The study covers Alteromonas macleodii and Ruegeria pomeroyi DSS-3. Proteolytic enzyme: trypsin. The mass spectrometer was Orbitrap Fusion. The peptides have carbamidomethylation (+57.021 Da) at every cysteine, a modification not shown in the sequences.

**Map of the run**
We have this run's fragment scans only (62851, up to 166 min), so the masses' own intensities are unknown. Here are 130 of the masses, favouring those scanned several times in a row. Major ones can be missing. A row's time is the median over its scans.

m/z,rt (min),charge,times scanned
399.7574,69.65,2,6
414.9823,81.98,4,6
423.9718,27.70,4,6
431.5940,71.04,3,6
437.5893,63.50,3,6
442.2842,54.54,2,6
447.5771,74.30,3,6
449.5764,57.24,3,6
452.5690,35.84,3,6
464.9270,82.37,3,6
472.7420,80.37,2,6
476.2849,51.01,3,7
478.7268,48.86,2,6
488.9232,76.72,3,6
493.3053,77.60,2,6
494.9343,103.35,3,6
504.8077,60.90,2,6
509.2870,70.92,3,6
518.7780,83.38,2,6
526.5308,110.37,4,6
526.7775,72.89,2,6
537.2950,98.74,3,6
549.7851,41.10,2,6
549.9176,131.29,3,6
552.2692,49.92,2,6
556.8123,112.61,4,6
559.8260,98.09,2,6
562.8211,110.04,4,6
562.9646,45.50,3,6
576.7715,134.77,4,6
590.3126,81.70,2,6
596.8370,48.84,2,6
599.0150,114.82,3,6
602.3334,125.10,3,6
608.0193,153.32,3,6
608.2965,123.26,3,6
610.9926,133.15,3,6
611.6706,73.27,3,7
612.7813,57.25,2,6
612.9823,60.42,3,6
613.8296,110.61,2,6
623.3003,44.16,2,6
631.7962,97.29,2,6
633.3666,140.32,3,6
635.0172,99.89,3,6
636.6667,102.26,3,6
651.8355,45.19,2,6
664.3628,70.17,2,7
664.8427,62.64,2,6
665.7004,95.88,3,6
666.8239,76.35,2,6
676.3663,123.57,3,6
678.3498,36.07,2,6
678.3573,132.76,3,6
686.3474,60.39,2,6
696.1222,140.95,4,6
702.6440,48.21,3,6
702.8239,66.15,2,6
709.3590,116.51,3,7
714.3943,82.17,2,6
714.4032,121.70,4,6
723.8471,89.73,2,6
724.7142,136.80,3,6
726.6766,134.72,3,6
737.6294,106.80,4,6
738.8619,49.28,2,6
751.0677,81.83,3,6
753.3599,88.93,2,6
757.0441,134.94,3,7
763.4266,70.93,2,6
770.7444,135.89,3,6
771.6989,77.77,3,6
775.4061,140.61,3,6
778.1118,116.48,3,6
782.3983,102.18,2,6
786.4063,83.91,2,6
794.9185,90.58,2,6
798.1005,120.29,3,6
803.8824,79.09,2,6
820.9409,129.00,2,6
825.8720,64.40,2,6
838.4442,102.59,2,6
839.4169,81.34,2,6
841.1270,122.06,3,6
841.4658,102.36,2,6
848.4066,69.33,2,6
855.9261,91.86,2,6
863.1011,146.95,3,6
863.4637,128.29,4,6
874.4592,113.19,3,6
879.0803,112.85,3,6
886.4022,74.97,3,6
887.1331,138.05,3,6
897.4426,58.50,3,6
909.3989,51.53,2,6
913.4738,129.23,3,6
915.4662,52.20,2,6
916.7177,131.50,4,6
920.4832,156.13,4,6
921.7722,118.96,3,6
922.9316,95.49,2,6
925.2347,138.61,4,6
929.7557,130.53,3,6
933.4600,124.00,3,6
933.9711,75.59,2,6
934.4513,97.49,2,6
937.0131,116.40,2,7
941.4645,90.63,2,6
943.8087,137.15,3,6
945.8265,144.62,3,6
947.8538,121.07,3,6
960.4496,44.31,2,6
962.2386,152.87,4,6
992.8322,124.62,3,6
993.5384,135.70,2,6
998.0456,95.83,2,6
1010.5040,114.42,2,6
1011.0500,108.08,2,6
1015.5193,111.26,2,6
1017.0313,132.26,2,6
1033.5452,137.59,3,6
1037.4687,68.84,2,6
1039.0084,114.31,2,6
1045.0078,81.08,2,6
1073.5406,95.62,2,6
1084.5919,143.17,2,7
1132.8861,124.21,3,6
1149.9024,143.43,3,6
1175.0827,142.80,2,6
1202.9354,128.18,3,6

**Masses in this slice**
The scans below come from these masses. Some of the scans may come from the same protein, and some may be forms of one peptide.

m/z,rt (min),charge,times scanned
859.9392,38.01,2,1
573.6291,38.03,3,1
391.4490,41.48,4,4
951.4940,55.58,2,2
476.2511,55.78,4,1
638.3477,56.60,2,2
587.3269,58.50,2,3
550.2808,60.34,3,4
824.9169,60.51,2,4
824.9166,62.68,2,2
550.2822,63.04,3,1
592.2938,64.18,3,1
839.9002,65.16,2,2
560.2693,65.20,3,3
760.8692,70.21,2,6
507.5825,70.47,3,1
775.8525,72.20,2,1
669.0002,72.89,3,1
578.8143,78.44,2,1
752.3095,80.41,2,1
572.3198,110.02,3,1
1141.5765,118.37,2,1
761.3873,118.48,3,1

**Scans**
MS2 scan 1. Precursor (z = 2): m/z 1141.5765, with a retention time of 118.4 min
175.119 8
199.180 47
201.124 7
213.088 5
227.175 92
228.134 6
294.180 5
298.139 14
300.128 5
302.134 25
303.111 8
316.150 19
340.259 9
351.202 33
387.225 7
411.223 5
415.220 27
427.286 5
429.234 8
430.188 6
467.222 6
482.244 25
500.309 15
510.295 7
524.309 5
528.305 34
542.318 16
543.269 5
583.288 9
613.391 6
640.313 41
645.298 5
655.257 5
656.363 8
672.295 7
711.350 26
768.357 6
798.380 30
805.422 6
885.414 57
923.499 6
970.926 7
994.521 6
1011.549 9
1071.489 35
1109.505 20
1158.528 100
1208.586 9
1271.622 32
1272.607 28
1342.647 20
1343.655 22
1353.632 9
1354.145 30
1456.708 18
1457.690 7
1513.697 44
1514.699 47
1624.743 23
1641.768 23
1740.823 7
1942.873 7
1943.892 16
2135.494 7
Putative IDs:
  ILISDVQGNAISWSSAGTMGFK - 0.99
Source protein: Small ribosomal subunit protein uS11 (rpsK, Q5LW33)
Interpreted peaks:
  199.180 a2
  201.124 int IS
  227.175 b2
  228.134 int VQ
  294.180 y2
  298.139 int ISD-H2O
  300.128 int QGN
  302.134 int SDV
  316.150 int ISD
  340.259 b3
  351.202 y3
  415.220 int ISDV
  427.286 b4
  429.234 int LISD
  482.244 y4
  524.309 b5-H2O
  542.318 b5
  583.288 y5
  640.313 y6
  711.350 y7
  798.380 y8
  885.414 y9
  994.521 b10-NH3
  1011.549 b10
  1071.489 y10
  1158.528 y11
  1271.622 y12
  1342.647 y13
  1343.655 y13 M+1
  1456.708 y14
  1513.697 y15
  1514.699 y15 M+1
  1624.743 y16-NH3
  1641.768 y16
  1740.823 y17
  1942.873 y19

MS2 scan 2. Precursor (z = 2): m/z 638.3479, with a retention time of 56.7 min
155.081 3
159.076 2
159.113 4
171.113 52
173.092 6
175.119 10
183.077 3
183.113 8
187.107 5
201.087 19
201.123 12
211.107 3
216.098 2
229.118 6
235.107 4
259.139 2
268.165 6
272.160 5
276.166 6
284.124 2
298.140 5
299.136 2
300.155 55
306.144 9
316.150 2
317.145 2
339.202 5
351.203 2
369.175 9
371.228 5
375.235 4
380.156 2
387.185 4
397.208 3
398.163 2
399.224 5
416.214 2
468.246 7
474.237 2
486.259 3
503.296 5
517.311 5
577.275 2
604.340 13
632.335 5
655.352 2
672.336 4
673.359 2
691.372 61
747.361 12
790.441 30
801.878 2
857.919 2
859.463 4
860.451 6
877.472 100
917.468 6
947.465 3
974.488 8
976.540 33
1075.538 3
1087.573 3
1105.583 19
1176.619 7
Putative IDs:
  VAEVSVSTQVTR - 0.99
Source protein: Lipoprotein (SPO3498a, V5UYY2)
Interpreted peaks:
  159.113 int VS-CO
  171.113 b2
  175.119 y1
  183.113 int VT-H2O
  187.107 int VS
  201.123 int VT
  211.107 int EV-H2O
  229.118 int EV
  259.139 y2-NH3
  272.160 a3
  276.166 y2
  298.140 int EVS-H2O
  299.136 int STQ-H2O
  300.155 b3
  316.150 int EVS
  317.145 int STQ
  371.228 a4
  375.235 y3
  387.185 int AEVS
  399.224 b4
  416.214 int VSTQ
  468.246 b5-H2O
  486.259 b5
  503.296 y4
  604.340 y5
  673.359 y6-H2O
  691.372 y6
  790.441 y7
  859.463 y8-H2O
  860.451 y8-NH3
  877.472 y8
  976.540 y9
  1087.573 y10-H2O
  1105.583 y10
  1176.619 y11
Probably co-isolated: EATGGLDDTQLR (2+), giving b2 201.087, y4 517.311, y5 632.335, y6 747.361, y8 917.468, y9 974.488, y10 1075.538

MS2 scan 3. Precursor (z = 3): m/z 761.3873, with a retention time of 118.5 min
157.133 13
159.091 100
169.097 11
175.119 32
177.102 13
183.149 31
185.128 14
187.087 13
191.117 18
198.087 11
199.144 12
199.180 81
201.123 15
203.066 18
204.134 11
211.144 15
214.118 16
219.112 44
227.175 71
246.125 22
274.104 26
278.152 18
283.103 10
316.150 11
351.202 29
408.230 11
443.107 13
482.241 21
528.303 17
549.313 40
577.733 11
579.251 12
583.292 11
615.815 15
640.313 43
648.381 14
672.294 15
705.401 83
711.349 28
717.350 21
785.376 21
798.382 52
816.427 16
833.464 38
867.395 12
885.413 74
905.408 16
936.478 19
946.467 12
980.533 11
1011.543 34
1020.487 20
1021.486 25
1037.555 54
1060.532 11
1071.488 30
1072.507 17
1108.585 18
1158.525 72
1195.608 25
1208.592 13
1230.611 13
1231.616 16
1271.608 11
Same neutral mass as scan 1, in a different charge state and at about the same time. Recurring here: that scan's y5, y6, y7, y8, y9, y10, y11 and y12.
Putative IDs:
  ILISDVQGNAISWSSAGTMGFK - 0.99
Source protein: Small ribosomal subunit protein uS11 (rpsK, Q5LW33)
Interpreted peaks:
  157.133 int AI-CO
  159.091 imm(W)
  185.128 int AI
  199.180 a2
  201.123 int IS
  203.066 int SD
  227.175 b2
  316.150 int ISD
  351.202 y3
  482.241 y4
  583.292 y5
  640.313 y6
  711.349 y7
  798.382 y8
  867.395 y9-H2O
  885.413 y9
  1011.543 b10
  1071.488 y10
  1158.525 y11
  1271.608 y12

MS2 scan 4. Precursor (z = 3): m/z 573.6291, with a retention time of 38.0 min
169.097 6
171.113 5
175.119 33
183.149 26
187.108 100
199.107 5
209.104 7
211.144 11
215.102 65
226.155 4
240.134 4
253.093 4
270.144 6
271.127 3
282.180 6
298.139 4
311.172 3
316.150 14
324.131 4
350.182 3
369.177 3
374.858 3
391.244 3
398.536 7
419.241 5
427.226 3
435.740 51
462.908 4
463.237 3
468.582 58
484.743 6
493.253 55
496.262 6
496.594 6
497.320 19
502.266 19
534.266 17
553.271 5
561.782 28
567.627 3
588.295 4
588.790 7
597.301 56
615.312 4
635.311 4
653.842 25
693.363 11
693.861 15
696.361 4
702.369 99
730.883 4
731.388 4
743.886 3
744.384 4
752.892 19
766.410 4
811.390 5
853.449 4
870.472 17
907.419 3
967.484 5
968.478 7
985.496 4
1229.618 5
Putative IDs:
  DVTPIAHN(+0.98)GCRPPKR - 0.99
Source protein: Small ribosomal subunit protein uS11 (rpsK, Q5LW33)
Interpreted peaks:
  171.113 int TP-CO
  175.119 y1
  183.149 int PI-CO
  187.108 a2
  199.107 int TP
  209.104 int AH
  211.144 int PI
  215.102 b2
  226.155 int PK
  253.093 int HN(+0.98)
  282.180 int PIA
  298.139 b3-H2O
  316.150 b3
  324.131 int AHN(+0.98)
  419.241 int PIAH
  427.226 y7-NH3²⁺
  435.740 y7²⁺
  468.582 y12³⁺
  484.743 y8-NH3²⁺
  493.253 y8²⁺
  497.320 y4
  502.266 y13³⁺
  534.266 int PIAHN(+0.98)
  553.271 y9-NH3²⁺
  561.782 y9²⁺
  567.627 p-H2O³⁺
  588.790 y10-NH3²⁺
  597.301 y10²⁺
  653.842 y11²⁺
  693.861 y12-NH3²⁺
  702.369 y12²⁺
  743.886 y13-H2O²⁺
  744.384 y13-NH3²⁺
  752.892 y13²⁺
  853.449 y7-NH3
  870.472 y7
  968.478 y8-NH3
  985.496 y8

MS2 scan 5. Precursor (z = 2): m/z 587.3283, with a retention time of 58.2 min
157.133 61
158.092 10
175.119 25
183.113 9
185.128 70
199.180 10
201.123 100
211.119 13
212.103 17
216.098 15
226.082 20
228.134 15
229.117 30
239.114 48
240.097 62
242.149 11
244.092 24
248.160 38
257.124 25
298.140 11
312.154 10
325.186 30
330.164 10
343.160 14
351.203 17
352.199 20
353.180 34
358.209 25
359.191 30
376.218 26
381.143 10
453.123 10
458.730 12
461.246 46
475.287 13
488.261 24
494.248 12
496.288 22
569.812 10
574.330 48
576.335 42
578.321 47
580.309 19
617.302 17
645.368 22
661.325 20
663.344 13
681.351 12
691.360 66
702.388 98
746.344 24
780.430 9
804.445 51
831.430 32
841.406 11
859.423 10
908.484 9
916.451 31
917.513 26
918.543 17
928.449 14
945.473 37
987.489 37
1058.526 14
Putative IDs:
  QQILDTVQTK - 0.99
Source protein: Lipoprotein (SPO3498a, V5UYY2)
Interpreted peaks:
  239.114 b2-H2O
  240.097 b2-NH3
  248.160 y2
  257.124 b2
  312.154 int LDT-H2O
  330.164 int LDT
  352.199 b3-H2O
  353.180 b3-NH3
  358.209 y3-H2O
  359.191 y3-NH3
  376.218 y3
  475.287 y4
  576.335 y5
  578.321 p-H2O²⁺
  580.309 b5-H2O
  681.351 b6-H2O
  691.360 y6
  780.430 b7-H2O
  804.445 y7
  908.484 b8-H2O
Probably co-isolated: DLNEGALSQAR (2+), giving y1 175.119, b2 229.117, b3 343.160, y4 461.246, y5 574.330, y6 645.368, y7 702.388, y8 831.430, y9 945.473

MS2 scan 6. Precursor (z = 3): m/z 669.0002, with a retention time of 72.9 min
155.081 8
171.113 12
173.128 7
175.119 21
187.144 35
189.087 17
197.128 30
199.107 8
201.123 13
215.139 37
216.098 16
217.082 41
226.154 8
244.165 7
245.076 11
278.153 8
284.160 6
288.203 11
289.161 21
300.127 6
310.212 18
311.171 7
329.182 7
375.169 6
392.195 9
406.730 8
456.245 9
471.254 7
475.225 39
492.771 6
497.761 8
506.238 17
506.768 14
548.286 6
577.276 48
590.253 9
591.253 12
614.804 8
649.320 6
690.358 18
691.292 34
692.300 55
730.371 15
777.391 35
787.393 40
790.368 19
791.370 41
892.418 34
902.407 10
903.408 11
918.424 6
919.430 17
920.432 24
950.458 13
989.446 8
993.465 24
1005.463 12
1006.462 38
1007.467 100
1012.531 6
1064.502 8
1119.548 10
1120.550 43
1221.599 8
Putative IDs:
  TPKKELDEATDSLANNMK - 0.99
Source protein: Lipoprotein (SPO3498a, V5UYY2)
Interpreted peaks:
  171.113 a2
  199.107 b2
  278.153 y2
  284.160 b5-NH3²⁺
  300.127 int ANN
  375.169 y3-NH3
  392.195 y3
  406.730 b7²⁺
  471.254 b8²⁺
  497.761 b9-H2O²⁺
  506.238 y4
  506.768 b9²⁺
  548.286 b10-H2O²⁺
  577.276 y5
  614.804 b11²⁺
  649.320 b12-H2O²⁺
  690.358 y6
  777.391 y7
  892.418 y8
  993.465 y9
  1012.531 b9
  1064.502 y10

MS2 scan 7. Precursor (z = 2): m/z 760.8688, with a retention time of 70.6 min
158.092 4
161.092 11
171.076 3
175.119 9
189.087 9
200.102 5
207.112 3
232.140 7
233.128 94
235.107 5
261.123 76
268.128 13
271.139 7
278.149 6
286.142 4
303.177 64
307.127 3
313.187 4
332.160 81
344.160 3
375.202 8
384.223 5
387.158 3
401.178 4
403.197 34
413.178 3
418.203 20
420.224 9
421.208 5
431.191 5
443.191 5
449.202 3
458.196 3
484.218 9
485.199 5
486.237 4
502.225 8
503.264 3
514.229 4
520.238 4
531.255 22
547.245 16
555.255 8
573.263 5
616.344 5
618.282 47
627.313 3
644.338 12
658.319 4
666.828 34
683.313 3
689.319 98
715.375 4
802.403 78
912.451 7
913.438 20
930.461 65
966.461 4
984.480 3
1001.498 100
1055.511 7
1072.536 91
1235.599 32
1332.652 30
Putative IDs:
  STPYAAQLAAEDAGR - 0.99
Source protein: Small ribosomal subunit protein uS11 (rpsK, Q5LW33)
Interpreted peaks:
  158.092 y1-NH3
  161.092 a2
  171.076 b2-H2O
  175.119 y1
  189.087 b2
  200.102 int AQ
  207.112 int YA-CO
  232.140 y2
  233.128 int PY-CO
  235.107 int YA
  261.123 int PY
  268.128 b3-H2O
  271.139 int AAQ
  286.142 b3
  303.177 y3
  313.187 int AQL
  332.160 int PYA
  384.223 int AAQL
  401.178 y4-NH3
  403.197 int PYAA
  418.203 y4
  421.208 a4
  431.191 b4-H2O
  449.202 b4
  502.225 b5-H2O
  520.238 b5
  531.255 int PYAAQ
  547.245 y5
  573.263 b6-H2O
  618.282 y6
  644.338 int PYAAQL
  658.319 y13-NH3²⁺
  666.828 y13²⁺
  689.319 y7
  802.403 y8
  912.451 y9-H2O
  913.438 y9-NH3
  930.461 y9
  984.480 y10-NH3
  1001.498 y10
  1055.511 y11-NH3
  1072.536 y11
  1235.599 y12
  1332.652 y13

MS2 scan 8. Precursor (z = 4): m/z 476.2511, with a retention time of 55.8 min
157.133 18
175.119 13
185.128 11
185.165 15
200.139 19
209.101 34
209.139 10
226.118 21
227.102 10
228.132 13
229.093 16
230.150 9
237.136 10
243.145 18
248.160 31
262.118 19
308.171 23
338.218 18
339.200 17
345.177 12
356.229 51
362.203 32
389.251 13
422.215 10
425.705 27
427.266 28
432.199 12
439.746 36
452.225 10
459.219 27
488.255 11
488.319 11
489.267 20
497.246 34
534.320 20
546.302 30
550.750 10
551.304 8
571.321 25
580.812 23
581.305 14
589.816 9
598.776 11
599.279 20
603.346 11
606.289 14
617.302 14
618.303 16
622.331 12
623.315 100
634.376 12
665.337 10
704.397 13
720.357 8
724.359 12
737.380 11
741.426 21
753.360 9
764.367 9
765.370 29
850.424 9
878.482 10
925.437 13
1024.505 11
Putative IDs:
  KNIASGVAHVNSTFNNTK - 0.99
Source protein: Small ribosomal subunit protein uS11 (rpsK, Q5LW33)
Interpreted peaks:
  157.133 int IA-CO
  185.128 int IA
  200.139 int NI-CO
  209.101 int AH
  209.139 int HV-CO
  226.118 b2-NH3
  228.132 int NI
  229.093 int NN
  230.150 y2-H2O
  237.136 int HV
  243.145 b2
  248.160 y2
  262.118 int FN
  308.171 int VAH
  338.218 b3-H2O
  339.200 b3-NH3
  345.177 y3-NH3
  356.229 b3
  362.203 y3
  422.215 int AHVN
  427.266 b4
  439.746 b9²⁺
  459.219 y4-NH3
  546.302 b11²⁺
  571.321 b6
  580.812 b12-H2O²⁺
  581.305 b12-NH3²⁺
  589.816 b12²⁺
  606.289 y5-NH3
  623.315 y5
  724.359 y6
  741.426 b8
  765.370 y15-NH3²⁺
  878.482 b9
  925.437 y8
  1024.505 y9
Probably co-isolated: ARPGDPETDVLTR (3+), giving y1 175.119, y3 389.251, y4 488.319, b5 497.246, y5 603.346, y6 704.397

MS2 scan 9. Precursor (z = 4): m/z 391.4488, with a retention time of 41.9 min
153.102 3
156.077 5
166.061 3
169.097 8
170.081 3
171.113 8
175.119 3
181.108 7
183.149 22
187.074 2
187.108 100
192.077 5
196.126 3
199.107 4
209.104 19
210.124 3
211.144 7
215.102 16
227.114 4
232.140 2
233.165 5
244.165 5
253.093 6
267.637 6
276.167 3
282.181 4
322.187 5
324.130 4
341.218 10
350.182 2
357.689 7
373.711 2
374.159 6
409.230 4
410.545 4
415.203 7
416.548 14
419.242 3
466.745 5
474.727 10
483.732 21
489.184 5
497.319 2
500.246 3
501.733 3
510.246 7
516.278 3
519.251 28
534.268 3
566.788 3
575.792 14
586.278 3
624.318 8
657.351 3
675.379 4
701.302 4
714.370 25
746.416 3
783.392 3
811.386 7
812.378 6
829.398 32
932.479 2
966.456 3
Compared with scan 4, this peptide measures about 156.10 Da lighter. The peaks in common include that scan's b2. Moved by the same mass, divided by the ion's charge: that scan's y4 to 341.218 (y3 here), y7 to 714.370 (y6 here), y7²⁺ to 357.689 (y6²⁺ here), y8 to 829.398 (y7 here), y8²⁺ to 415.203 (y7²⁺ here).
Putative IDs:
  DVTPIAHN(+0.98)GCRPPK - 0.99
Source protein: Small ribosomal subunit protein uS11 (rpsK, Q5LW33)
Interpreted peaks:
  171.113 y3²⁺
  181.108 int AH-CO
  183.149 int PI-CO
  187.108 a2
  199.107 int TP
  209.104 int AH
  211.144 int PI
  215.102 b2
  244.165 y2
  253.093 int HN(+0.98)
  282.181 int PIA
  322.187 int IAH
  324.130 int AHN(+0.98)
  341.218 y3
  357.689 y6²⁺
  374.159 int GCR
  415.203 y7²⁺
  416.548 y11³⁺
  419.242 int PIAH
  483.732 y8²⁺
  489.184 int N(+0.98)GCR
  497.319 y4
  519.251 y9²⁺
  534.268 int PIAHN(+0.98)
  575.792 y10²⁺
  624.318 y11²⁺
  657.351 y5
  714.370 y6
  812.378 y7-NH3
  829.398 y7
  966.456 y8

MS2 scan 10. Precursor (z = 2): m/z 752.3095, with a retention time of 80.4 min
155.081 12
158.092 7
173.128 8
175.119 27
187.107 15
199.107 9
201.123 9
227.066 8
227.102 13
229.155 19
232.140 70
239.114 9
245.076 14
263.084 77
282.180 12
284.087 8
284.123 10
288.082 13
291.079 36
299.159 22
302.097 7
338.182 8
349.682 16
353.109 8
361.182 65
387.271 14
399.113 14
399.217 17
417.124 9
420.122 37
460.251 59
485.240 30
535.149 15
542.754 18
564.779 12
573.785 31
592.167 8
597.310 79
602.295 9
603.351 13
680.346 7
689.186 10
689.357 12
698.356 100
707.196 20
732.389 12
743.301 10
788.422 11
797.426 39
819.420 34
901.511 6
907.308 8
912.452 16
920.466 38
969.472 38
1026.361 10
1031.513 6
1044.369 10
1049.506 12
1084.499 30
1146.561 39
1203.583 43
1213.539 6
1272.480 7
Putative IDs: not identified
A peptide near this m/z would explain some peaks: VSLGPETSETDVLR (2+), giving y1 175.119, b2 187.107, y3 387.271, y6 732.389, y7 819.420, y8 920.466, y9 1049.506, y10 1146.561, y11 1203.583

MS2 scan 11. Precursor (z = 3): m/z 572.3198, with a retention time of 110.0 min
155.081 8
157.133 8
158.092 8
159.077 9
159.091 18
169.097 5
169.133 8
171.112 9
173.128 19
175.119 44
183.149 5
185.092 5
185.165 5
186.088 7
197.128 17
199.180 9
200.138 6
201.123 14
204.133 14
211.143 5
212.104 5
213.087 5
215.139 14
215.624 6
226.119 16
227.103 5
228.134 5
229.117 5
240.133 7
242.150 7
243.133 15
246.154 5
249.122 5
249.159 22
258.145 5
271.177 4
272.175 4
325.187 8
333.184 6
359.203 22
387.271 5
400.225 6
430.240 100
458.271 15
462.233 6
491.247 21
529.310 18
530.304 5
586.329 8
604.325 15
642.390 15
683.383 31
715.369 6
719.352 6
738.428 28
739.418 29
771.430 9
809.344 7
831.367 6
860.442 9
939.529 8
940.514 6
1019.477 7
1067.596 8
Putative IDs: no peptide assigned

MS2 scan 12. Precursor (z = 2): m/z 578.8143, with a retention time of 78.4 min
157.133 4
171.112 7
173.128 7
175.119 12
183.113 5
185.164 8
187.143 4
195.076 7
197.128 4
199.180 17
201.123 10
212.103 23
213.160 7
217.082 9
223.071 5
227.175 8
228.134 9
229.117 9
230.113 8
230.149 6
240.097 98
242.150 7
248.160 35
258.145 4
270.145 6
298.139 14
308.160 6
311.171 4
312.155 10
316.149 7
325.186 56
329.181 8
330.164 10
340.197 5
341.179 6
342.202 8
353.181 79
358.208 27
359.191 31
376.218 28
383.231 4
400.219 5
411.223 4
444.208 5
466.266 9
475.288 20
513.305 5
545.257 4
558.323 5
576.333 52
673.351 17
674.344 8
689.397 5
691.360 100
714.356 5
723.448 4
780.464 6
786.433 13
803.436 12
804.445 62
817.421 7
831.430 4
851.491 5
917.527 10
Compared with scan 5, the neutral mass is about 17.03 Da lighter. Recurring here: scan 5's y2, y3, y4, y5, y6 and y7. Moved by the same mass: scan 5's b2 to 240.097.
Putative IDs:
  (-17.03)-QQILDTVQTK - 0.99
Source protein: Lipoprotein (SPO3498a, V5UYY2)
Interpreted peaks:
  173.128 int TV-CO
  183.113 int TV-H2O
  199.180 int IL-CO
  201.123 int TV
  212.103 a2
  217.082 int DT
  223.071 b2-NH3
  227.175 int IL
  228.134 int VQ
  229.117 int LD
  230.113 int QT
  230.149 y2-H2O
  240.097 b2
  242.150 int QI
  248.160 y2
  298.139 int DTV-H2O
  311.171 int TVQ-H2O
  312.155 int LDT-H2O
  316.149 int DTV
  325.186 a3
  329.181 int TVQ
  330.164 int LDT
  342.202 int ILD
  353.181 b3
  358.208 y3-H2O
  359.191 y3-NH3
  376.218 y3
  444.208 int DTVQ
  466.266 b4
  475.288 y4
  558.323 y5-H2O
  576.333 y5
  673.351 y6-H2O
  691.360 y6
  786.433 y7-H2O
  804.445 y7
  917.527 y8

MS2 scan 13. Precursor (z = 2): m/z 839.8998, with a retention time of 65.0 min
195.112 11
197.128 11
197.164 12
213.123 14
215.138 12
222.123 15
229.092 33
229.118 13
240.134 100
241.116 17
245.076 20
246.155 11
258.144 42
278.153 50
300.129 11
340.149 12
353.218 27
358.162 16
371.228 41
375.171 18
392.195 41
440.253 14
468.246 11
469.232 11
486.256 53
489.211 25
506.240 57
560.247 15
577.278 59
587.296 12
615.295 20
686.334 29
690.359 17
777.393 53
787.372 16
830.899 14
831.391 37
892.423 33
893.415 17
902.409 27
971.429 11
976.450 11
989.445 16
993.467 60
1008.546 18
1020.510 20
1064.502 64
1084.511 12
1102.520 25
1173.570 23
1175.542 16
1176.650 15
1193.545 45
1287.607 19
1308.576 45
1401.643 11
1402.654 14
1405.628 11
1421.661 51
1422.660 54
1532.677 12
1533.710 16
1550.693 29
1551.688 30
Compared with scan 6, this peptide measures about 326.19 Da lighter. Recurring here: that scan's y3, y4, y5, y6, y7, y8, y9 and y10. Shifted by that mass: scan 6's b9 to 686.334 (b6 here).
Putative IDs:
  KELDEATDSLANNMK - 0.99
Source protein: Lipoprotein (SPO3498a, V5UYY2)
Interpreted peaks:
  229.092 int NN
  229.118 int LD
  240.134 b2-H2O
  241.116 b2-NH3
  245.076 int DE
  258.144 b2
  278.153 y2
  300.129 int ANN
  340.149 int ELD-H2O
  353.218 b3-H2O
  358.162 int ELD
  371.228 b3
  375.171 y3-NH3
  392.195 y3
  468.246 b4-H2O
  469.232 b4-NH3
  486.256 b4
  489.211 y4-NH3
  506.240 y4
  560.247 y5-NH3
  577.278 y5
  615.295 b5
  686.334 b6
  690.359 y6
  777.393 y7
  787.372 b7
  830.899 p-H2O²⁺
  831.391 p-NH3²⁺
  892.423 y8
  902.409 b8
  971.429 b9-H2O
  976.450 y9-NH3
  989.445 b9
  993.467 y9
  1064.502 y10
  1084.511 b10-H2O
  1102.520 b10
  1173.570 b11
  1175.542 y11-H2O
  1193.545 y11
  1287.607 b12
  1308.576 y12
  1401.643 b13
  1402.654 b13 M+1
  1421.661 y13
  1422.660 y13 M+1
  1532.677 b14
  1550.693 y14
  1551.688 y14 M+1

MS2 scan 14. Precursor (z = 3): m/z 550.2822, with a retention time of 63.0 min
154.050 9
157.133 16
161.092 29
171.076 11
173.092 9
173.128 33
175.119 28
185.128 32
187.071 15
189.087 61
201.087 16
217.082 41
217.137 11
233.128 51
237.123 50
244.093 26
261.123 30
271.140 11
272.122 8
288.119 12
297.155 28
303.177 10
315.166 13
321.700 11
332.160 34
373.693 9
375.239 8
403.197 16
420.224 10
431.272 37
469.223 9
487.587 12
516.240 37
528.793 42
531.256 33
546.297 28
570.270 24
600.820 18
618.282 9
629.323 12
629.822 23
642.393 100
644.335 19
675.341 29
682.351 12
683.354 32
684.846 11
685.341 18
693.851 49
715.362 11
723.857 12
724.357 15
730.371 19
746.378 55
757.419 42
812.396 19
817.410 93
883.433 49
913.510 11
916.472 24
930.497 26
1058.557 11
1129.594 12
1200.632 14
Compared with scan 7, this peptide measures about 128.10 Da heavier. The peaks in common include that scan's b2. Shifted by that mass: that scan's y3 to 431.272 (y4 here), y4 to 546.297 (y5 here), y5 to 675.341 (y6 here), y6 to 746.378 (y7 here), y7 to 817.410 (y8 here).
Putative IDs:
  STPYAAQLAAEDAGRK - 0.99
Source protein: Small ribosomal subunit protein uS11 (rpsK, Q5LW33)
Interpreted peaks:
  161.092 a2
  171.076 b2-H2O
  189.087 b2
  244.093 int DAG
  271.140 int AAQ
  272.122 int AAE
  332.160 int PYA
  373.693 y7²⁺
  403.197 int PYAA
  431.272 y4
  487.587 y14³⁺
  531.256 int PYAAQ
  546.297 y5
  600.820 y12²⁺
  644.335 int PYAAQL
  675.341 y6
  682.351 y13²⁺
  746.378 y7
  817.410 y8
  930.497 y9
  1058.557 y10
  1129.594 y11
  1200.632 y12
Probably co-isolated: LAVSTLPEDR (2+), giving y1 175.119, b2 185.128, y4 516.240, y5 629.323, y6 730.371, y8 916.472

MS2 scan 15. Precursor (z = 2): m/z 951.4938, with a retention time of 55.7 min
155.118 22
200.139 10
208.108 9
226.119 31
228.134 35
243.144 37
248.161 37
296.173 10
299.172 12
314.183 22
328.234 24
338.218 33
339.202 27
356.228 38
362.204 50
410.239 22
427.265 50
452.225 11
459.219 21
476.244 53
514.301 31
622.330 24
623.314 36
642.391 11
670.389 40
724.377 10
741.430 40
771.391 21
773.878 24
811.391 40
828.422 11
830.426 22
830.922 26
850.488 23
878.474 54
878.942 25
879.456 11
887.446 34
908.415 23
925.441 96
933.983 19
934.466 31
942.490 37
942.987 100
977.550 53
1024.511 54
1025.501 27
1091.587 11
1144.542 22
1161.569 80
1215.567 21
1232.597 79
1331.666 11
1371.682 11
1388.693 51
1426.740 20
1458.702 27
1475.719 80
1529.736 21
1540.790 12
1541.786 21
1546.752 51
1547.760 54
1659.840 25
Same neutral mass as scan 8, at another charge and at about the same time. The peaks in common include scan 8's b4, b8, b9, y2, y3, y5, y8 and y9.
Putative IDs:
  KNIASGVAHVNSTFNNTK - 0.99
Source protein: Small ribosomal subunit protein uS11 (rpsK, Q5LW33)
Interpreted peaks:
  200.139 int NI-CO
  226.119 b2-NH3
  228.134 int NI
  243.144 b2
  248.161 y2
  299.172 int NIA
  328.234 a3
  338.218 b3-H2O
  339.202 b3-NH3
  356.228 b3
  362.204 y3
  410.239 b4-NH3
  427.265 b4
  459.219 y4-NH3
  476.244 y4
  514.301 b5
  623.314 y5
  642.391 a7
  670.389 b7
  741.430 b8
  773.878 y15²⁺
  811.391 y7
  830.426 y16²⁺
  830.922 y16²⁺ M+1
  850.488 a9
  878.474 b9
  878.942 y17-NH3²⁺
  887.446 y17²⁺
  908.415 y8-NH3
  925.441 y8
  942.490 p-H2O²⁺
  942.987 p-NH3²⁺
  977.550 b10
  1024.511 y9
  1091.587 b11
  1144.542 y10-NH3
  1161.569 y10
  1215.567 y11-NH3
  1232.597 y11
  1331.666 y12
  1371.682 y13-NH3
  1388.693 y13
  1426.740 b14
  1458.702 y14-NH3
  1475.719 y14
  1529.736 y15-NH3
  1540.790 b15
  1541.786 b15 M+1
  1546.752 y15
  1547.760 y15 M+1
  1659.840 y16

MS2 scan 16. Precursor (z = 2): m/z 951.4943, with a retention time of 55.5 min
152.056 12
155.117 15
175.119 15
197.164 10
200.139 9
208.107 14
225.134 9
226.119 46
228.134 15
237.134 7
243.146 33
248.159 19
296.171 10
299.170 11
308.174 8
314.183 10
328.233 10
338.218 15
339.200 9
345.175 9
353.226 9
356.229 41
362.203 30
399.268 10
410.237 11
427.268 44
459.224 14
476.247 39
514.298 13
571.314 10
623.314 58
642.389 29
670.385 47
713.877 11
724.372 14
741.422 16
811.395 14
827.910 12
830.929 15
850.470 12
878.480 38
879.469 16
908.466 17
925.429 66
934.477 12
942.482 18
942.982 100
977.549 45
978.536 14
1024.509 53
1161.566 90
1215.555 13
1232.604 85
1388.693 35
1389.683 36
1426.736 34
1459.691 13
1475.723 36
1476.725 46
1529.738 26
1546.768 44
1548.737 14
The same precursor as scan 15 and at about the same time. Recurring here: scan 15's y7, y8, y9, y10, y11, y13, y14 and y15.
Putative IDs:
  KNIASGVAHVNSTFNNTK - 0.99
Source protein: Small ribosomal subunit protein uS11 (rpsK, Q5LW33)
Interpreted peaks:
  200.139 int NI-CO
  225.134 b2-H2O
  226.119 b2-NH3
  228.134 int NI
  237.134 int HV
  243.146 b2
  248.159 y2
  299.170 int NIA
  308.174 int VAH
  328.233 a3
  338.218 b3-H2O
  339.200 b3-NH3
  345.175 y3-NH3
  356.229 b3
  362.203 y3
  399.268 a4
  410.237 b4-NH3
  427.268 b4
  459.224 y4-NH3
  476.247 y4
  514.298 b5
  571.314 b6
  623.314 y5
  642.389 a7
  670.385 b7
  713.877 b14²⁺
  724.372 y6
  741.422 b8
  811.395 y7
  827.910 b16²⁺
  878.480 b9
  925.429 y8
  942.482 p-H2O²⁺
  942.982 p-NH3²⁺
  977.549 b10
  1024.509 y9
  1161.566 y10
  1215.555 y11-NH3
  1232.604 y11
  1388.693 y13
  1426.736 b14
  1475.723 y14
  1476.725 y14 M+1
  1529.738 y15-NH3
  1546.768 y15

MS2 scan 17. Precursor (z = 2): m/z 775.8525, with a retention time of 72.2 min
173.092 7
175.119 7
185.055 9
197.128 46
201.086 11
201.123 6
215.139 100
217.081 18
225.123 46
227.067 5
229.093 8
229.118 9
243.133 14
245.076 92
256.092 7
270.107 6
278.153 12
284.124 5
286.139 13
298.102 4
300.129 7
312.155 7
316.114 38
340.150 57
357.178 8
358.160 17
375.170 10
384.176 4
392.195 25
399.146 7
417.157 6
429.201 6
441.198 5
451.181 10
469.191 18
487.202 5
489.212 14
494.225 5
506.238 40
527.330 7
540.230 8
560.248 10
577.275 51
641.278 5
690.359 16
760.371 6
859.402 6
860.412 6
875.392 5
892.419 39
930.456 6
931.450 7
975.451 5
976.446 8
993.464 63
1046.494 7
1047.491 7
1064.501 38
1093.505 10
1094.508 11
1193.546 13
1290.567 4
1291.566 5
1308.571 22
Compared with scan 13, the neutral mass is about 128.09 Da lighter. Recurring here: scan 13's y4, y5, y6, y8, y9, y10, y11 and y12. Shifted by that mass: that scan's b3 to 243.133 (b2 here), b4 to 358.160 (b3 here), b5 to 487.202 (b4 here).
Putative IDs:
  ELDEATDSLANNMK - 0.99
Source protein: Lipoprotein (SPO3498a, V5UYY2)
Interpreted peaks:
  173.092 int AT
  201.086 int EA
  201.123 int SL
  215.139 a2
  217.081 int TD
  225.123 b2-H2O
  227.067 int DE-H2O
  229.093 int NN
  229.118 int LD
  243.133 b2
  245.076 int DE
  278.153 y2
  298.102 int DEA-H2O
  300.129 int ANN
  316.114 int DEA
  340.150 b3-H2O
  358.160 b3
  375.170 y3-NH3
  392.195 y3
  469.191 b4-H2O
  487.202 b4
  489.212 y4-NH3
  506.238 y4
  540.230 b5-H2O
  560.248 y5-NH3
  577.275 y5
  641.278 b6-H2O
  690.359 y6
  760.371 y7-NH3
  875.392 y8-NH3
  892.419 y8
  975.451 y9-H2O
  976.446 y9-NH3
  993.464 y9
  1046.494 y10-H2O
  1047.491 y10-H2O M+1
  1064.501 y10
  1193.546 y11
  1290.567 y12-H2O
  1291.566 y12-H2O M+1
  1308.571 y12
Probably co-isolated: ADVAVYAGCDAPIAR (2+), giving y1 175.119, b3 286.139, b4 357.178, y5 527.330, y8 859.402, y10 1093.505

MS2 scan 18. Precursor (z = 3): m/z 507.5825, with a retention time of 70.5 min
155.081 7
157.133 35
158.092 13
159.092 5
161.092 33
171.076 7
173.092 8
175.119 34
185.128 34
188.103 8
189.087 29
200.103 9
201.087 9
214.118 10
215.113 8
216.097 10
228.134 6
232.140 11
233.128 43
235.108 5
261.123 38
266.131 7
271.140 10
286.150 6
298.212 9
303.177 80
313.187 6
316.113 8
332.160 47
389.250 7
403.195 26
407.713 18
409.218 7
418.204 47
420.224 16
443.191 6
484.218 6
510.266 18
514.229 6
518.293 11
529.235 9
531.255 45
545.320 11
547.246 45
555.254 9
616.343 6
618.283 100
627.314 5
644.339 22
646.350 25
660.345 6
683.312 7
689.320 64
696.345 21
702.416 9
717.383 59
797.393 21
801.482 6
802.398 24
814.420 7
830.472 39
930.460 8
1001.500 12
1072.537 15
Same neutral mass as scan 7, at another charge and at about the same time. Recurring here: scan 7's y4, y5, y6, y7, y8, y9, y10 and y11.
Putative IDs:
  STPYAAQLAAEDAGR - 0.99
Source protein: Small ribosomal subunit protein uS11 (rpsK, Q5LW33)
Interpreted peaks:
  157.133 int LA-CO
  158.092 y1-NH3
  161.092 a2
  171.076 b2-H2O
  173.092 int AE-CO
  175.119 y1
  185.128 int LA
  189.087 b2
  200.103 int AQ
  201.087 int AE
  215.113 y2-NH3
  232.140 y2
  233.128 int PY-CO
  235.108 int YA
  261.123 int PY
  271.140 int AAQ
  286.150 y3-NH3
  303.177 y3
  313.187 int AQL
  316.113 int AED
  332.160 int PYA
  403.195 int PYAA
  418.204 y4
  529.235 y5-H2O
  531.255 int PYAAQ
  547.246 y5
  618.283 y6
  644.339 int PYAAQL
  689.320 y7
  802.398 y8
  930.460 y9
  1001.500 y10
  1072.537 y11
Probably co-isolated: NTTWTFSR (2+), giving b2 216.097, y3 409.218, y4 510.266, y5 696.345, y6 797.393

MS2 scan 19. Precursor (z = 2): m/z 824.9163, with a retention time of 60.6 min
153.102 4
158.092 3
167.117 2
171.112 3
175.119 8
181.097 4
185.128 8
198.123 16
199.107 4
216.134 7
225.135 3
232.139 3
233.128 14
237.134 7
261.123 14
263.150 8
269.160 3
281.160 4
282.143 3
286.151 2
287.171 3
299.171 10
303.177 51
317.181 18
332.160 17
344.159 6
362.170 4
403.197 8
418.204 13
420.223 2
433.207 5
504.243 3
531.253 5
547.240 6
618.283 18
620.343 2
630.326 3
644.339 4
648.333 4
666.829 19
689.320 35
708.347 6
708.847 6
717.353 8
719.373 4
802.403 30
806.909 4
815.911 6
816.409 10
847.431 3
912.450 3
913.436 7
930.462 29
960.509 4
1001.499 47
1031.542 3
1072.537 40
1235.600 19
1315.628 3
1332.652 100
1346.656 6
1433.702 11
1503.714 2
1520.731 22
Against scan 18, the neutral mass is about 128.09 Da heavier. Recurring here: scan 18's y4, y5, y6, y7, y8, y9, y10 and y11. Moved by the same mass: scan 18's b2 to 317.181 (b3 here).
Putative IDs:
  KSTPYAAQLAAEDAGR - 0.99
Source protein: Small ribosomal subunit protein uS11 (rpsK, Q5LW33)
Interpreted peaks:
  158.092 y1-NH3
  175.119 y1
  185.128 int LA
  198.123 b2-H2O
  199.107 b2-NH3
  216.134 b2
  232.139 y2
  233.128 int PY-CO
  261.123 int PY
  286.151 y3-NH3
  299.171 b3-H2O
  303.177 y3
  317.181 b3
  332.160 int PYA
  344.159 int TPY-H2O
  362.170 int TPY
  403.197 int PYAA
  418.204 y4
  433.207 int TPYA
  531.253 int PYAAQ
  547.240 y5
  618.283 y6
  620.343 a6
  630.326 b6-H2O
  644.339 int PYAAQL
  648.333 b6
  666.829 y13²⁺
  689.320 y7
  708.347 y14-H2O²⁺
  708.847 y14-H2O²⁺ M+1
  717.353 y14²⁺
  719.373 b7
  802.403 y8
  815.911 p-H2O²⁺
  816.409 p-NH3²⁺
  847.431 b8
  912.450 y9-H2O
  913.436 y9-NH3
  930.462 y9
  960.509 b9
  1001.499 y10
  1031.542 b10
  1072.537 y11
  1235.600 y12
  1315.628 y13-NH3
  1332.652 y13
  1346.656 b13
  1433.702 y14
  1503.714 y15-NH3
  1520.731 y15

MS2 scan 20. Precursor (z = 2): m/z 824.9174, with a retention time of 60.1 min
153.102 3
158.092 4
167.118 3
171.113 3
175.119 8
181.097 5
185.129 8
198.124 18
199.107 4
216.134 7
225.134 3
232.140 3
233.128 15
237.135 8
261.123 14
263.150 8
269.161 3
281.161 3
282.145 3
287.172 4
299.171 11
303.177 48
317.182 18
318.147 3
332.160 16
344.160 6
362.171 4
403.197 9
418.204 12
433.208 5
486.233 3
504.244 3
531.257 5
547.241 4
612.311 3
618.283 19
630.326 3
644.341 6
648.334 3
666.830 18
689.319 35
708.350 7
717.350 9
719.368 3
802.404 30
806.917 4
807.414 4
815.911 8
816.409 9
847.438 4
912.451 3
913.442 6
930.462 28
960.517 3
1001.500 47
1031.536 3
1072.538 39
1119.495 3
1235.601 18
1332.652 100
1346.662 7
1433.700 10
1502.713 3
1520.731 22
Same precursor as scan 19. The peaks in common include that scan's y10, y11, y12, y13, y13²⁺, y14, y14²⁺ and y15.
Putative IDs:
  KSTPYAAQLAAEDAGR - 0.99
Source protein: Small ribosomal subunit protein uS11 (rpsK, Q5LW33)
Interpreted peaks:
  158.092 y1-NH3
  175.119 y1
  185.129 int LA
  198.124 b2-H2O
  199.107 b2-NH3
  216.134 b2
  232.140 y2
  233.128 int PY-CO
  261.123 int PY
  299.171 b3-H2O
  303.177 y3
  317.182 b3
  332.160 int PYA
  344.160 int TPY-H2O
  362.171 int TPY
  403.197 int PYAA
  418.204 y4
  433.208 int TPYA
  531.257 int PYAAQ
  547.241 y5
  618.283 y6
  630.326 b6-H2O
  644.341 int PYAAQL
  648.334 b6
  666.830 y13²⁺
  689.319 y7
  708.350 y14-H2O²⁺
  717.350 y14²⁺
  719.368 b7
  802.404 y8
  815.911 p-H2O²⁺
  816.409 p-NH3²⁺
  912.451 y9-H2O
  913.442 y9-NH3
  930.462 y9
  960.517 b9
  1001.500 y10
  1072.538 y11
  1235.601 y12
  1332.652 y13
  1346.662 b13
  1433.700 y14
  1502.713 y15-H2O
  1520.731 y15

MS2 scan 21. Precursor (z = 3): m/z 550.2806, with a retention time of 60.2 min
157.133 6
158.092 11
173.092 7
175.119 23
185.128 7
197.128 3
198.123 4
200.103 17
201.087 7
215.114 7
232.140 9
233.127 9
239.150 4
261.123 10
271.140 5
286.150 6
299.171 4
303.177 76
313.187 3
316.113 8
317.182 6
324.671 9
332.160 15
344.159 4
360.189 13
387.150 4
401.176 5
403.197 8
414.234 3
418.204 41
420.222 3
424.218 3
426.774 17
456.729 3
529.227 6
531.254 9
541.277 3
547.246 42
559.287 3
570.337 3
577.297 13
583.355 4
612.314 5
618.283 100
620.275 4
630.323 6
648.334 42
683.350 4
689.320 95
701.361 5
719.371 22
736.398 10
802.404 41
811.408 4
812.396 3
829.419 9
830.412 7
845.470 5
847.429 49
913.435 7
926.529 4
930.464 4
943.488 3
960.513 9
The same neutral mass as scan 20, at another charge and at about the same time. Shared peaks include that scan's y2, y3, y4, y5, y6, y7, y8 and y9.
Putative IDs:
  KSTPYAAQLAAEDAGR - 0.99
Source protein: Small ribosomal subunit protein uS11 (rpsK, Q5LW33)
Interpreted peaks:
  157.133 int LA-CO
  158.092 y1-NH3
  173.092 int AE-CO
  175.119 y1
  185.128 int LA
  198.123 b2-H2O
  200.103 int AQ
  201.087 int AE
  215.114 y2-NH3
  232.140 y2
  233.127 int PY-CO
  261.123 int PY
  271.140 int AAQ
  286.150 y3-NH3
  299.171 b3-H2O
  303.177 y3
  313.187 int AQL
  316.113 int AED
  317.182 b3
  324.671 b6²⁺
  332.160 int PYA
  360.189 b7²⁺
  387.150 int AAED
  401.176 y4-NH3
  403.197 int PYAA
  414.234 b4
  418.204 y4
  424.218 b8²⁺
  456.729 y9-H2O²⁺
  531.254 int PYAAQ
  547.246 y5
  559.287 b5-H2O
  577.297 b5
  618.283 y6
  630.323 b6-H2O
  648.334 b6
  689.320 y7
  701.361 b7-H2O
  719.371 b7
  802.404 y8
  829.419 b8-H2O
  847.429 b8
  913.435 y9-NH3
  930.464 y9
  943.488 b9-NH3
  960.513 b9

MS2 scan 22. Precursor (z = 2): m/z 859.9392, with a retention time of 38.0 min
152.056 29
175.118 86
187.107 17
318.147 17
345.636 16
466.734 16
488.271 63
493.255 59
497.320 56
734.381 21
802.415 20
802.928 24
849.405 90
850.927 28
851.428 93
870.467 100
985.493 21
The same neutral mass as scan 4, in a different charge state and at about the same time. Recurring here: scan 4's y1, y4, y7, y8 and y8²⁺.
Putative IDs:
  DVTPIAHN(+0.98)GCRPPKR - 0.80
Source protein: Small ribosomal subunit protein uS11 (rpsK, Q5LW33), if the peptide is right
Interpreted peaks:
  175.118 y1
  187.107 a2
  493.255 y8²⁺
  497.320 y4
  734.381 b7
  802.415 y14²⁺
  849.405 b8
  850.927 p-H2O²⁺
  851.428 p-NH3²⁺
  870.467 y7
  985.493 y8

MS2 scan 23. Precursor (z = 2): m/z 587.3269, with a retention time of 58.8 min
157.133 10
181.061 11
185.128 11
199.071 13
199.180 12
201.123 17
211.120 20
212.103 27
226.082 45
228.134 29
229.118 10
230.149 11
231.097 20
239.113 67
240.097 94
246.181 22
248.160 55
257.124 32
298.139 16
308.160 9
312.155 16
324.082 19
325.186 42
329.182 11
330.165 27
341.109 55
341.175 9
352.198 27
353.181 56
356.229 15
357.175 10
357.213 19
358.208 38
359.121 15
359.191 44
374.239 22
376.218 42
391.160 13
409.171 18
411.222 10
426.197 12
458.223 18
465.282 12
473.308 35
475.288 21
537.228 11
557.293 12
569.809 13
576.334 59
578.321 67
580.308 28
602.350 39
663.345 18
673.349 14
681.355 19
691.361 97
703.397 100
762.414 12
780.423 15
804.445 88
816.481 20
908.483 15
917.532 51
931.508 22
Same precursor as scan 5. Recurring here: that scan's b2, y2, y3, y4, y5, y6 and y7.
Putative IDs:
  QQILDTVQTK - 0.99
Source protein: Lipoprotein (SPO3498a, V5UYY2)
Interpreted peaks:
  201.123 int TV
  228.134 int VQ
  229.118 int LD
  230.149 y2-H2O
  239.113 b2-H2O
  240.097 b2-NH3
  248.160 y2
  257.124 b2
  312.155 int LDT-H2O
  329.182 int TVQ
  330.165 int LDT
  352.198 b3-H2O
  353.181 b3-NH3
  358.208 y3-H2O
  359.191 y3-NH3
  376.218 y3
  465.282 b4-H2O
  475.288 y4
  576.334 y5
  578.321 p-H2O²⁺
  580.308 b5-H2O
  673.349 y6-H2O
  681.355 b6-H2O
  691.361 y6
  780.423 b7-H2O
  804.445 y7
  908.483 b8-H2O
  917.532 y8
Probably co-isolated: ENDLTEVQVK (2+), giving y2 246.181, b3 359.121, y3 374.239, y4 473.308, y5 602.350, y6 703.397, y7 816.481, y8 931.508

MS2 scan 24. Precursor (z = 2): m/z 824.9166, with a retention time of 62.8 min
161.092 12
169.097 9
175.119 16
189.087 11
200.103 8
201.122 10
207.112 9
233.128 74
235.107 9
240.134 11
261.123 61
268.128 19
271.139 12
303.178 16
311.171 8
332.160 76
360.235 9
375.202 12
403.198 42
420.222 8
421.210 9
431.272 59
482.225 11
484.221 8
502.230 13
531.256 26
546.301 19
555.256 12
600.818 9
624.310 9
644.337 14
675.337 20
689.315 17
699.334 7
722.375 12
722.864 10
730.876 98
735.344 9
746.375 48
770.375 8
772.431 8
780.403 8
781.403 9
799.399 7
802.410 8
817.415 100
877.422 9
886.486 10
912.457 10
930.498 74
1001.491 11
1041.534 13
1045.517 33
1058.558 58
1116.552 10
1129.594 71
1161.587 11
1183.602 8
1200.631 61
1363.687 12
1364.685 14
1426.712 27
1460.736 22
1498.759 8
The same neutral mass as scan 14, at another charge and at about the same time. Shared peaks include that scan's y6, y7, y8, y9, y10, y11, y12 and y12²⁺.
Putative IDs:
  STPYAAQLAAEDAGRK - 0.99
Source protein: Small ribosomal subunit protein uS11 (rpsK, Q5LW33)
Interpreted peaks:
  161.092 a2
  189.087 b2
  200.103 int AQ
  207.112 int YA-CO
  233.128 int PY-CO
  235.107 int YA
  261.123 int PY
  268.128 b3-H2O
  271.139 int AAQ
  332.160 int PYA
  360.235 y3
  403.198 int PYAA
  431.272 y4
  502.230 b5-H2O
  531.256 int PYAAQ
  546.301 y5
  600.818 y12²⁺
  644.337 int PYAAQL
  675.337 y6
  730.876 y14²⁺
  746.375 y7
  781.403 y15²⁺
  799.399 y8-H2O
  817.415 y8
  930.498 y9
  1041.534 y10-NH3
  1058.558 y10
  1129.594 y11
  1183.602 y12-NH3
  1200.631 y12
  1363.687 y13
  1364.685 y13 M+1
  1460.736 y14

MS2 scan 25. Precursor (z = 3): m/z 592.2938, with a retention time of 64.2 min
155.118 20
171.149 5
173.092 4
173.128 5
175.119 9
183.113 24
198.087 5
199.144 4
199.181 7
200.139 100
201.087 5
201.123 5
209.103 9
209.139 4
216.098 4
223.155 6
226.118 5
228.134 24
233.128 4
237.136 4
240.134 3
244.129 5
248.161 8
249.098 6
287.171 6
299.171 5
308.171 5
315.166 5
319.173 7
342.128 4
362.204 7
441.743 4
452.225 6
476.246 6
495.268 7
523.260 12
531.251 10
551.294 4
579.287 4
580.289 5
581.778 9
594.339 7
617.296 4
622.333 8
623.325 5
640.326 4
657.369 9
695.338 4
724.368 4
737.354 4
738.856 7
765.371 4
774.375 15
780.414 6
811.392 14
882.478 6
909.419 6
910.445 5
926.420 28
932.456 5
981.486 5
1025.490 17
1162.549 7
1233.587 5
Relative to scan 15, this peptide measures about 127.11 Da lighter. The peaks in common include that scan's y2, y3, y4 and y7.
Putative IDs:
  NIASGVAHVN(+0.98)STFNNTK - 0.99
Source protein: Small ribosomal subunit protein uS11 (rpsK, Q5LW33)
Interpreted peaks:
  173.092 y3-NH3²⁺
  198.087 int NT-H2O
  200.139 a2
  209.103 int AH
  209.139 int HV-CO
  216.098 int NT
  226.118 int SGV-H2O
  228.134 b2
  237.136 int HV
  244.129 int SGV
  248.161 y2
  299.171 b3
  308.171 int VAH
  315.166 int ASGV
  362.204 y3
  476.246 y4
  581.778 y10²⁺
  617.296 y11²⁺
  695.338 y13²⁺
  724.368 y6
  738.856 y14²⁺
  765.371 y15-H2O²⁺
  774.375 y15²⁺
  811.392 y7
  926.420 y8
  1025.490 y9
  1162.549 y10
  1233.587 y11

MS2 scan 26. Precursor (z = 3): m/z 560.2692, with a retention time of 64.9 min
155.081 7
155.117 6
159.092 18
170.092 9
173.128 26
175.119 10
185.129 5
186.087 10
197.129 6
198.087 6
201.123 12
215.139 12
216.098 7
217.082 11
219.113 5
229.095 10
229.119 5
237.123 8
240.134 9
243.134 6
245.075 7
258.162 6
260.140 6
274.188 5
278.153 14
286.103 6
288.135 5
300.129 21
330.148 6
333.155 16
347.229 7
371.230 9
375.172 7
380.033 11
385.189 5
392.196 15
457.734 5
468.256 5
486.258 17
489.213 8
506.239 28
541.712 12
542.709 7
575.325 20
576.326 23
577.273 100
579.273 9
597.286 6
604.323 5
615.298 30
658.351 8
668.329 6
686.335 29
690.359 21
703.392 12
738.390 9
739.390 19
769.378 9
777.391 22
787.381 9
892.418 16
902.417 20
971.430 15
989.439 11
The same neutral mass as scan 13, at another charge and at about the same time. Recurring here: that scan's b9, y2, y3, y4, y5, y6, y7 and y8.
Putative IDs:
  KELDEATDSLANNMK - 0.99
Source protein: Lipoprotein (SPO3498a, V5UYY2)
Interpreted peaks:
  173.128 int SL-CO
  185.129 int LA
  186.087 int AN
  201.123 int SL
  215.139 int EL-CO
  217.082 int TD
  229.095 int NN
  229.119 int LD
  240.134 b2-H2O
  243.134 int EL
  245.075 int DE
  260.140 y2-H2O
  278.153 y2
  300.129 int ANN
  371.230 b3
  375.172 y3-NH3
  385.189 b7-H2O²⁺
  392.196 y3
  486.258 b4
  489.213 y4-NH3
  506.239 y4
  577.273 y5
  615.298 b5
  668.329 b6-H2O
  686.335 b6
  690.359 y6
  769.378 b7-H2O
  777.391 y7
  787.381 b7
  892.418 y8
  902.417 b8
  971.430 b9-H2O
  989.439 b9

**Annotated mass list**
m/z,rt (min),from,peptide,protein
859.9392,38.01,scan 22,DVTPIAHN(+0.98)GCRPPKR (uncertain),"rpsK, if the peptide is right"
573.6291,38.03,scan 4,DVTPIAHN(+0.98)GCRPPKR,rpsK
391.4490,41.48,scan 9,DVTPIAHN(+0.98)GCRPPK,rpsK
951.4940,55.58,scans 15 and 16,KNIASGVAHVNSTFNNTK,rpsK
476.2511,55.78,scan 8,KNIASGVAHVNSTFNNTK,rpsK
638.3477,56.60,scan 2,VAEVSVSTQVTR,Lipoprotein (V5UYY2)
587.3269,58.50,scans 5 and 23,QQILDTVQTK,Lipoprotein (V5UYY2)
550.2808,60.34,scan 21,KSTPYAAQLAAEDAGR,rpsK
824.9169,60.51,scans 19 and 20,KSTPYAAQLAAEDAGR,rpsK
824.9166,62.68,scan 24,STPYAAQLAAEDAGRK,rpsK
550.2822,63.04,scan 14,STPYAAQLAAEDAGRK,rpsK
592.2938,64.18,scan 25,NIASGVAHVN(+0.98)STFNNTK,rpsK
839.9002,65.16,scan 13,KELDEATDSLANNMK,Lipoprotein (V5UYY2)
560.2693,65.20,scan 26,KELDEATDSLANNMK,Lipoprotein (V5UYY2)
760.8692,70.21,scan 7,STPYAAQLAAEDAGR,rpsK
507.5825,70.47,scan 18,STPYAAQLAAEDAGR,rpsK
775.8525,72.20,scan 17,ELDEATDSLANNMK,Lipoprotein (V5UYY2)
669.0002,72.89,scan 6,TPKKELDEATDSLANNMK,Lipoprotein (V5UYY2)
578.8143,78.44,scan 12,(-17.03)-QQILDTVQTK,Lipoprotein (V5UYY2)
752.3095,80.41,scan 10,unknown,-
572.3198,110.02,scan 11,unknown,-
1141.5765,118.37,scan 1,ILISDVQGNAISWSSAGTMGFK,rpsK
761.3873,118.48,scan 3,ILISDVQGNAISWSSAGTMGFK,rpsK

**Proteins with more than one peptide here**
- Scans 1, 3, 4, 7, 8, 9, 14, 15, 16, 18, 19, 20, 21, 24 and 25: 8 peptides of Small ribosomal subunit protein uS11 (rpsK, Q5LW33). These scans cover residues 15-54, 58-74 and 113-127 of its 130 residues. Scan 22 may belong here too.
- Scans 2, 5, 6, 12, 13, 17, 23 and 26: 5 peptides of Lipoprotein (SPO3498a, V5UYY2). These scans cover residues 35-46, 54-63 and 146-163 of its 169 residues.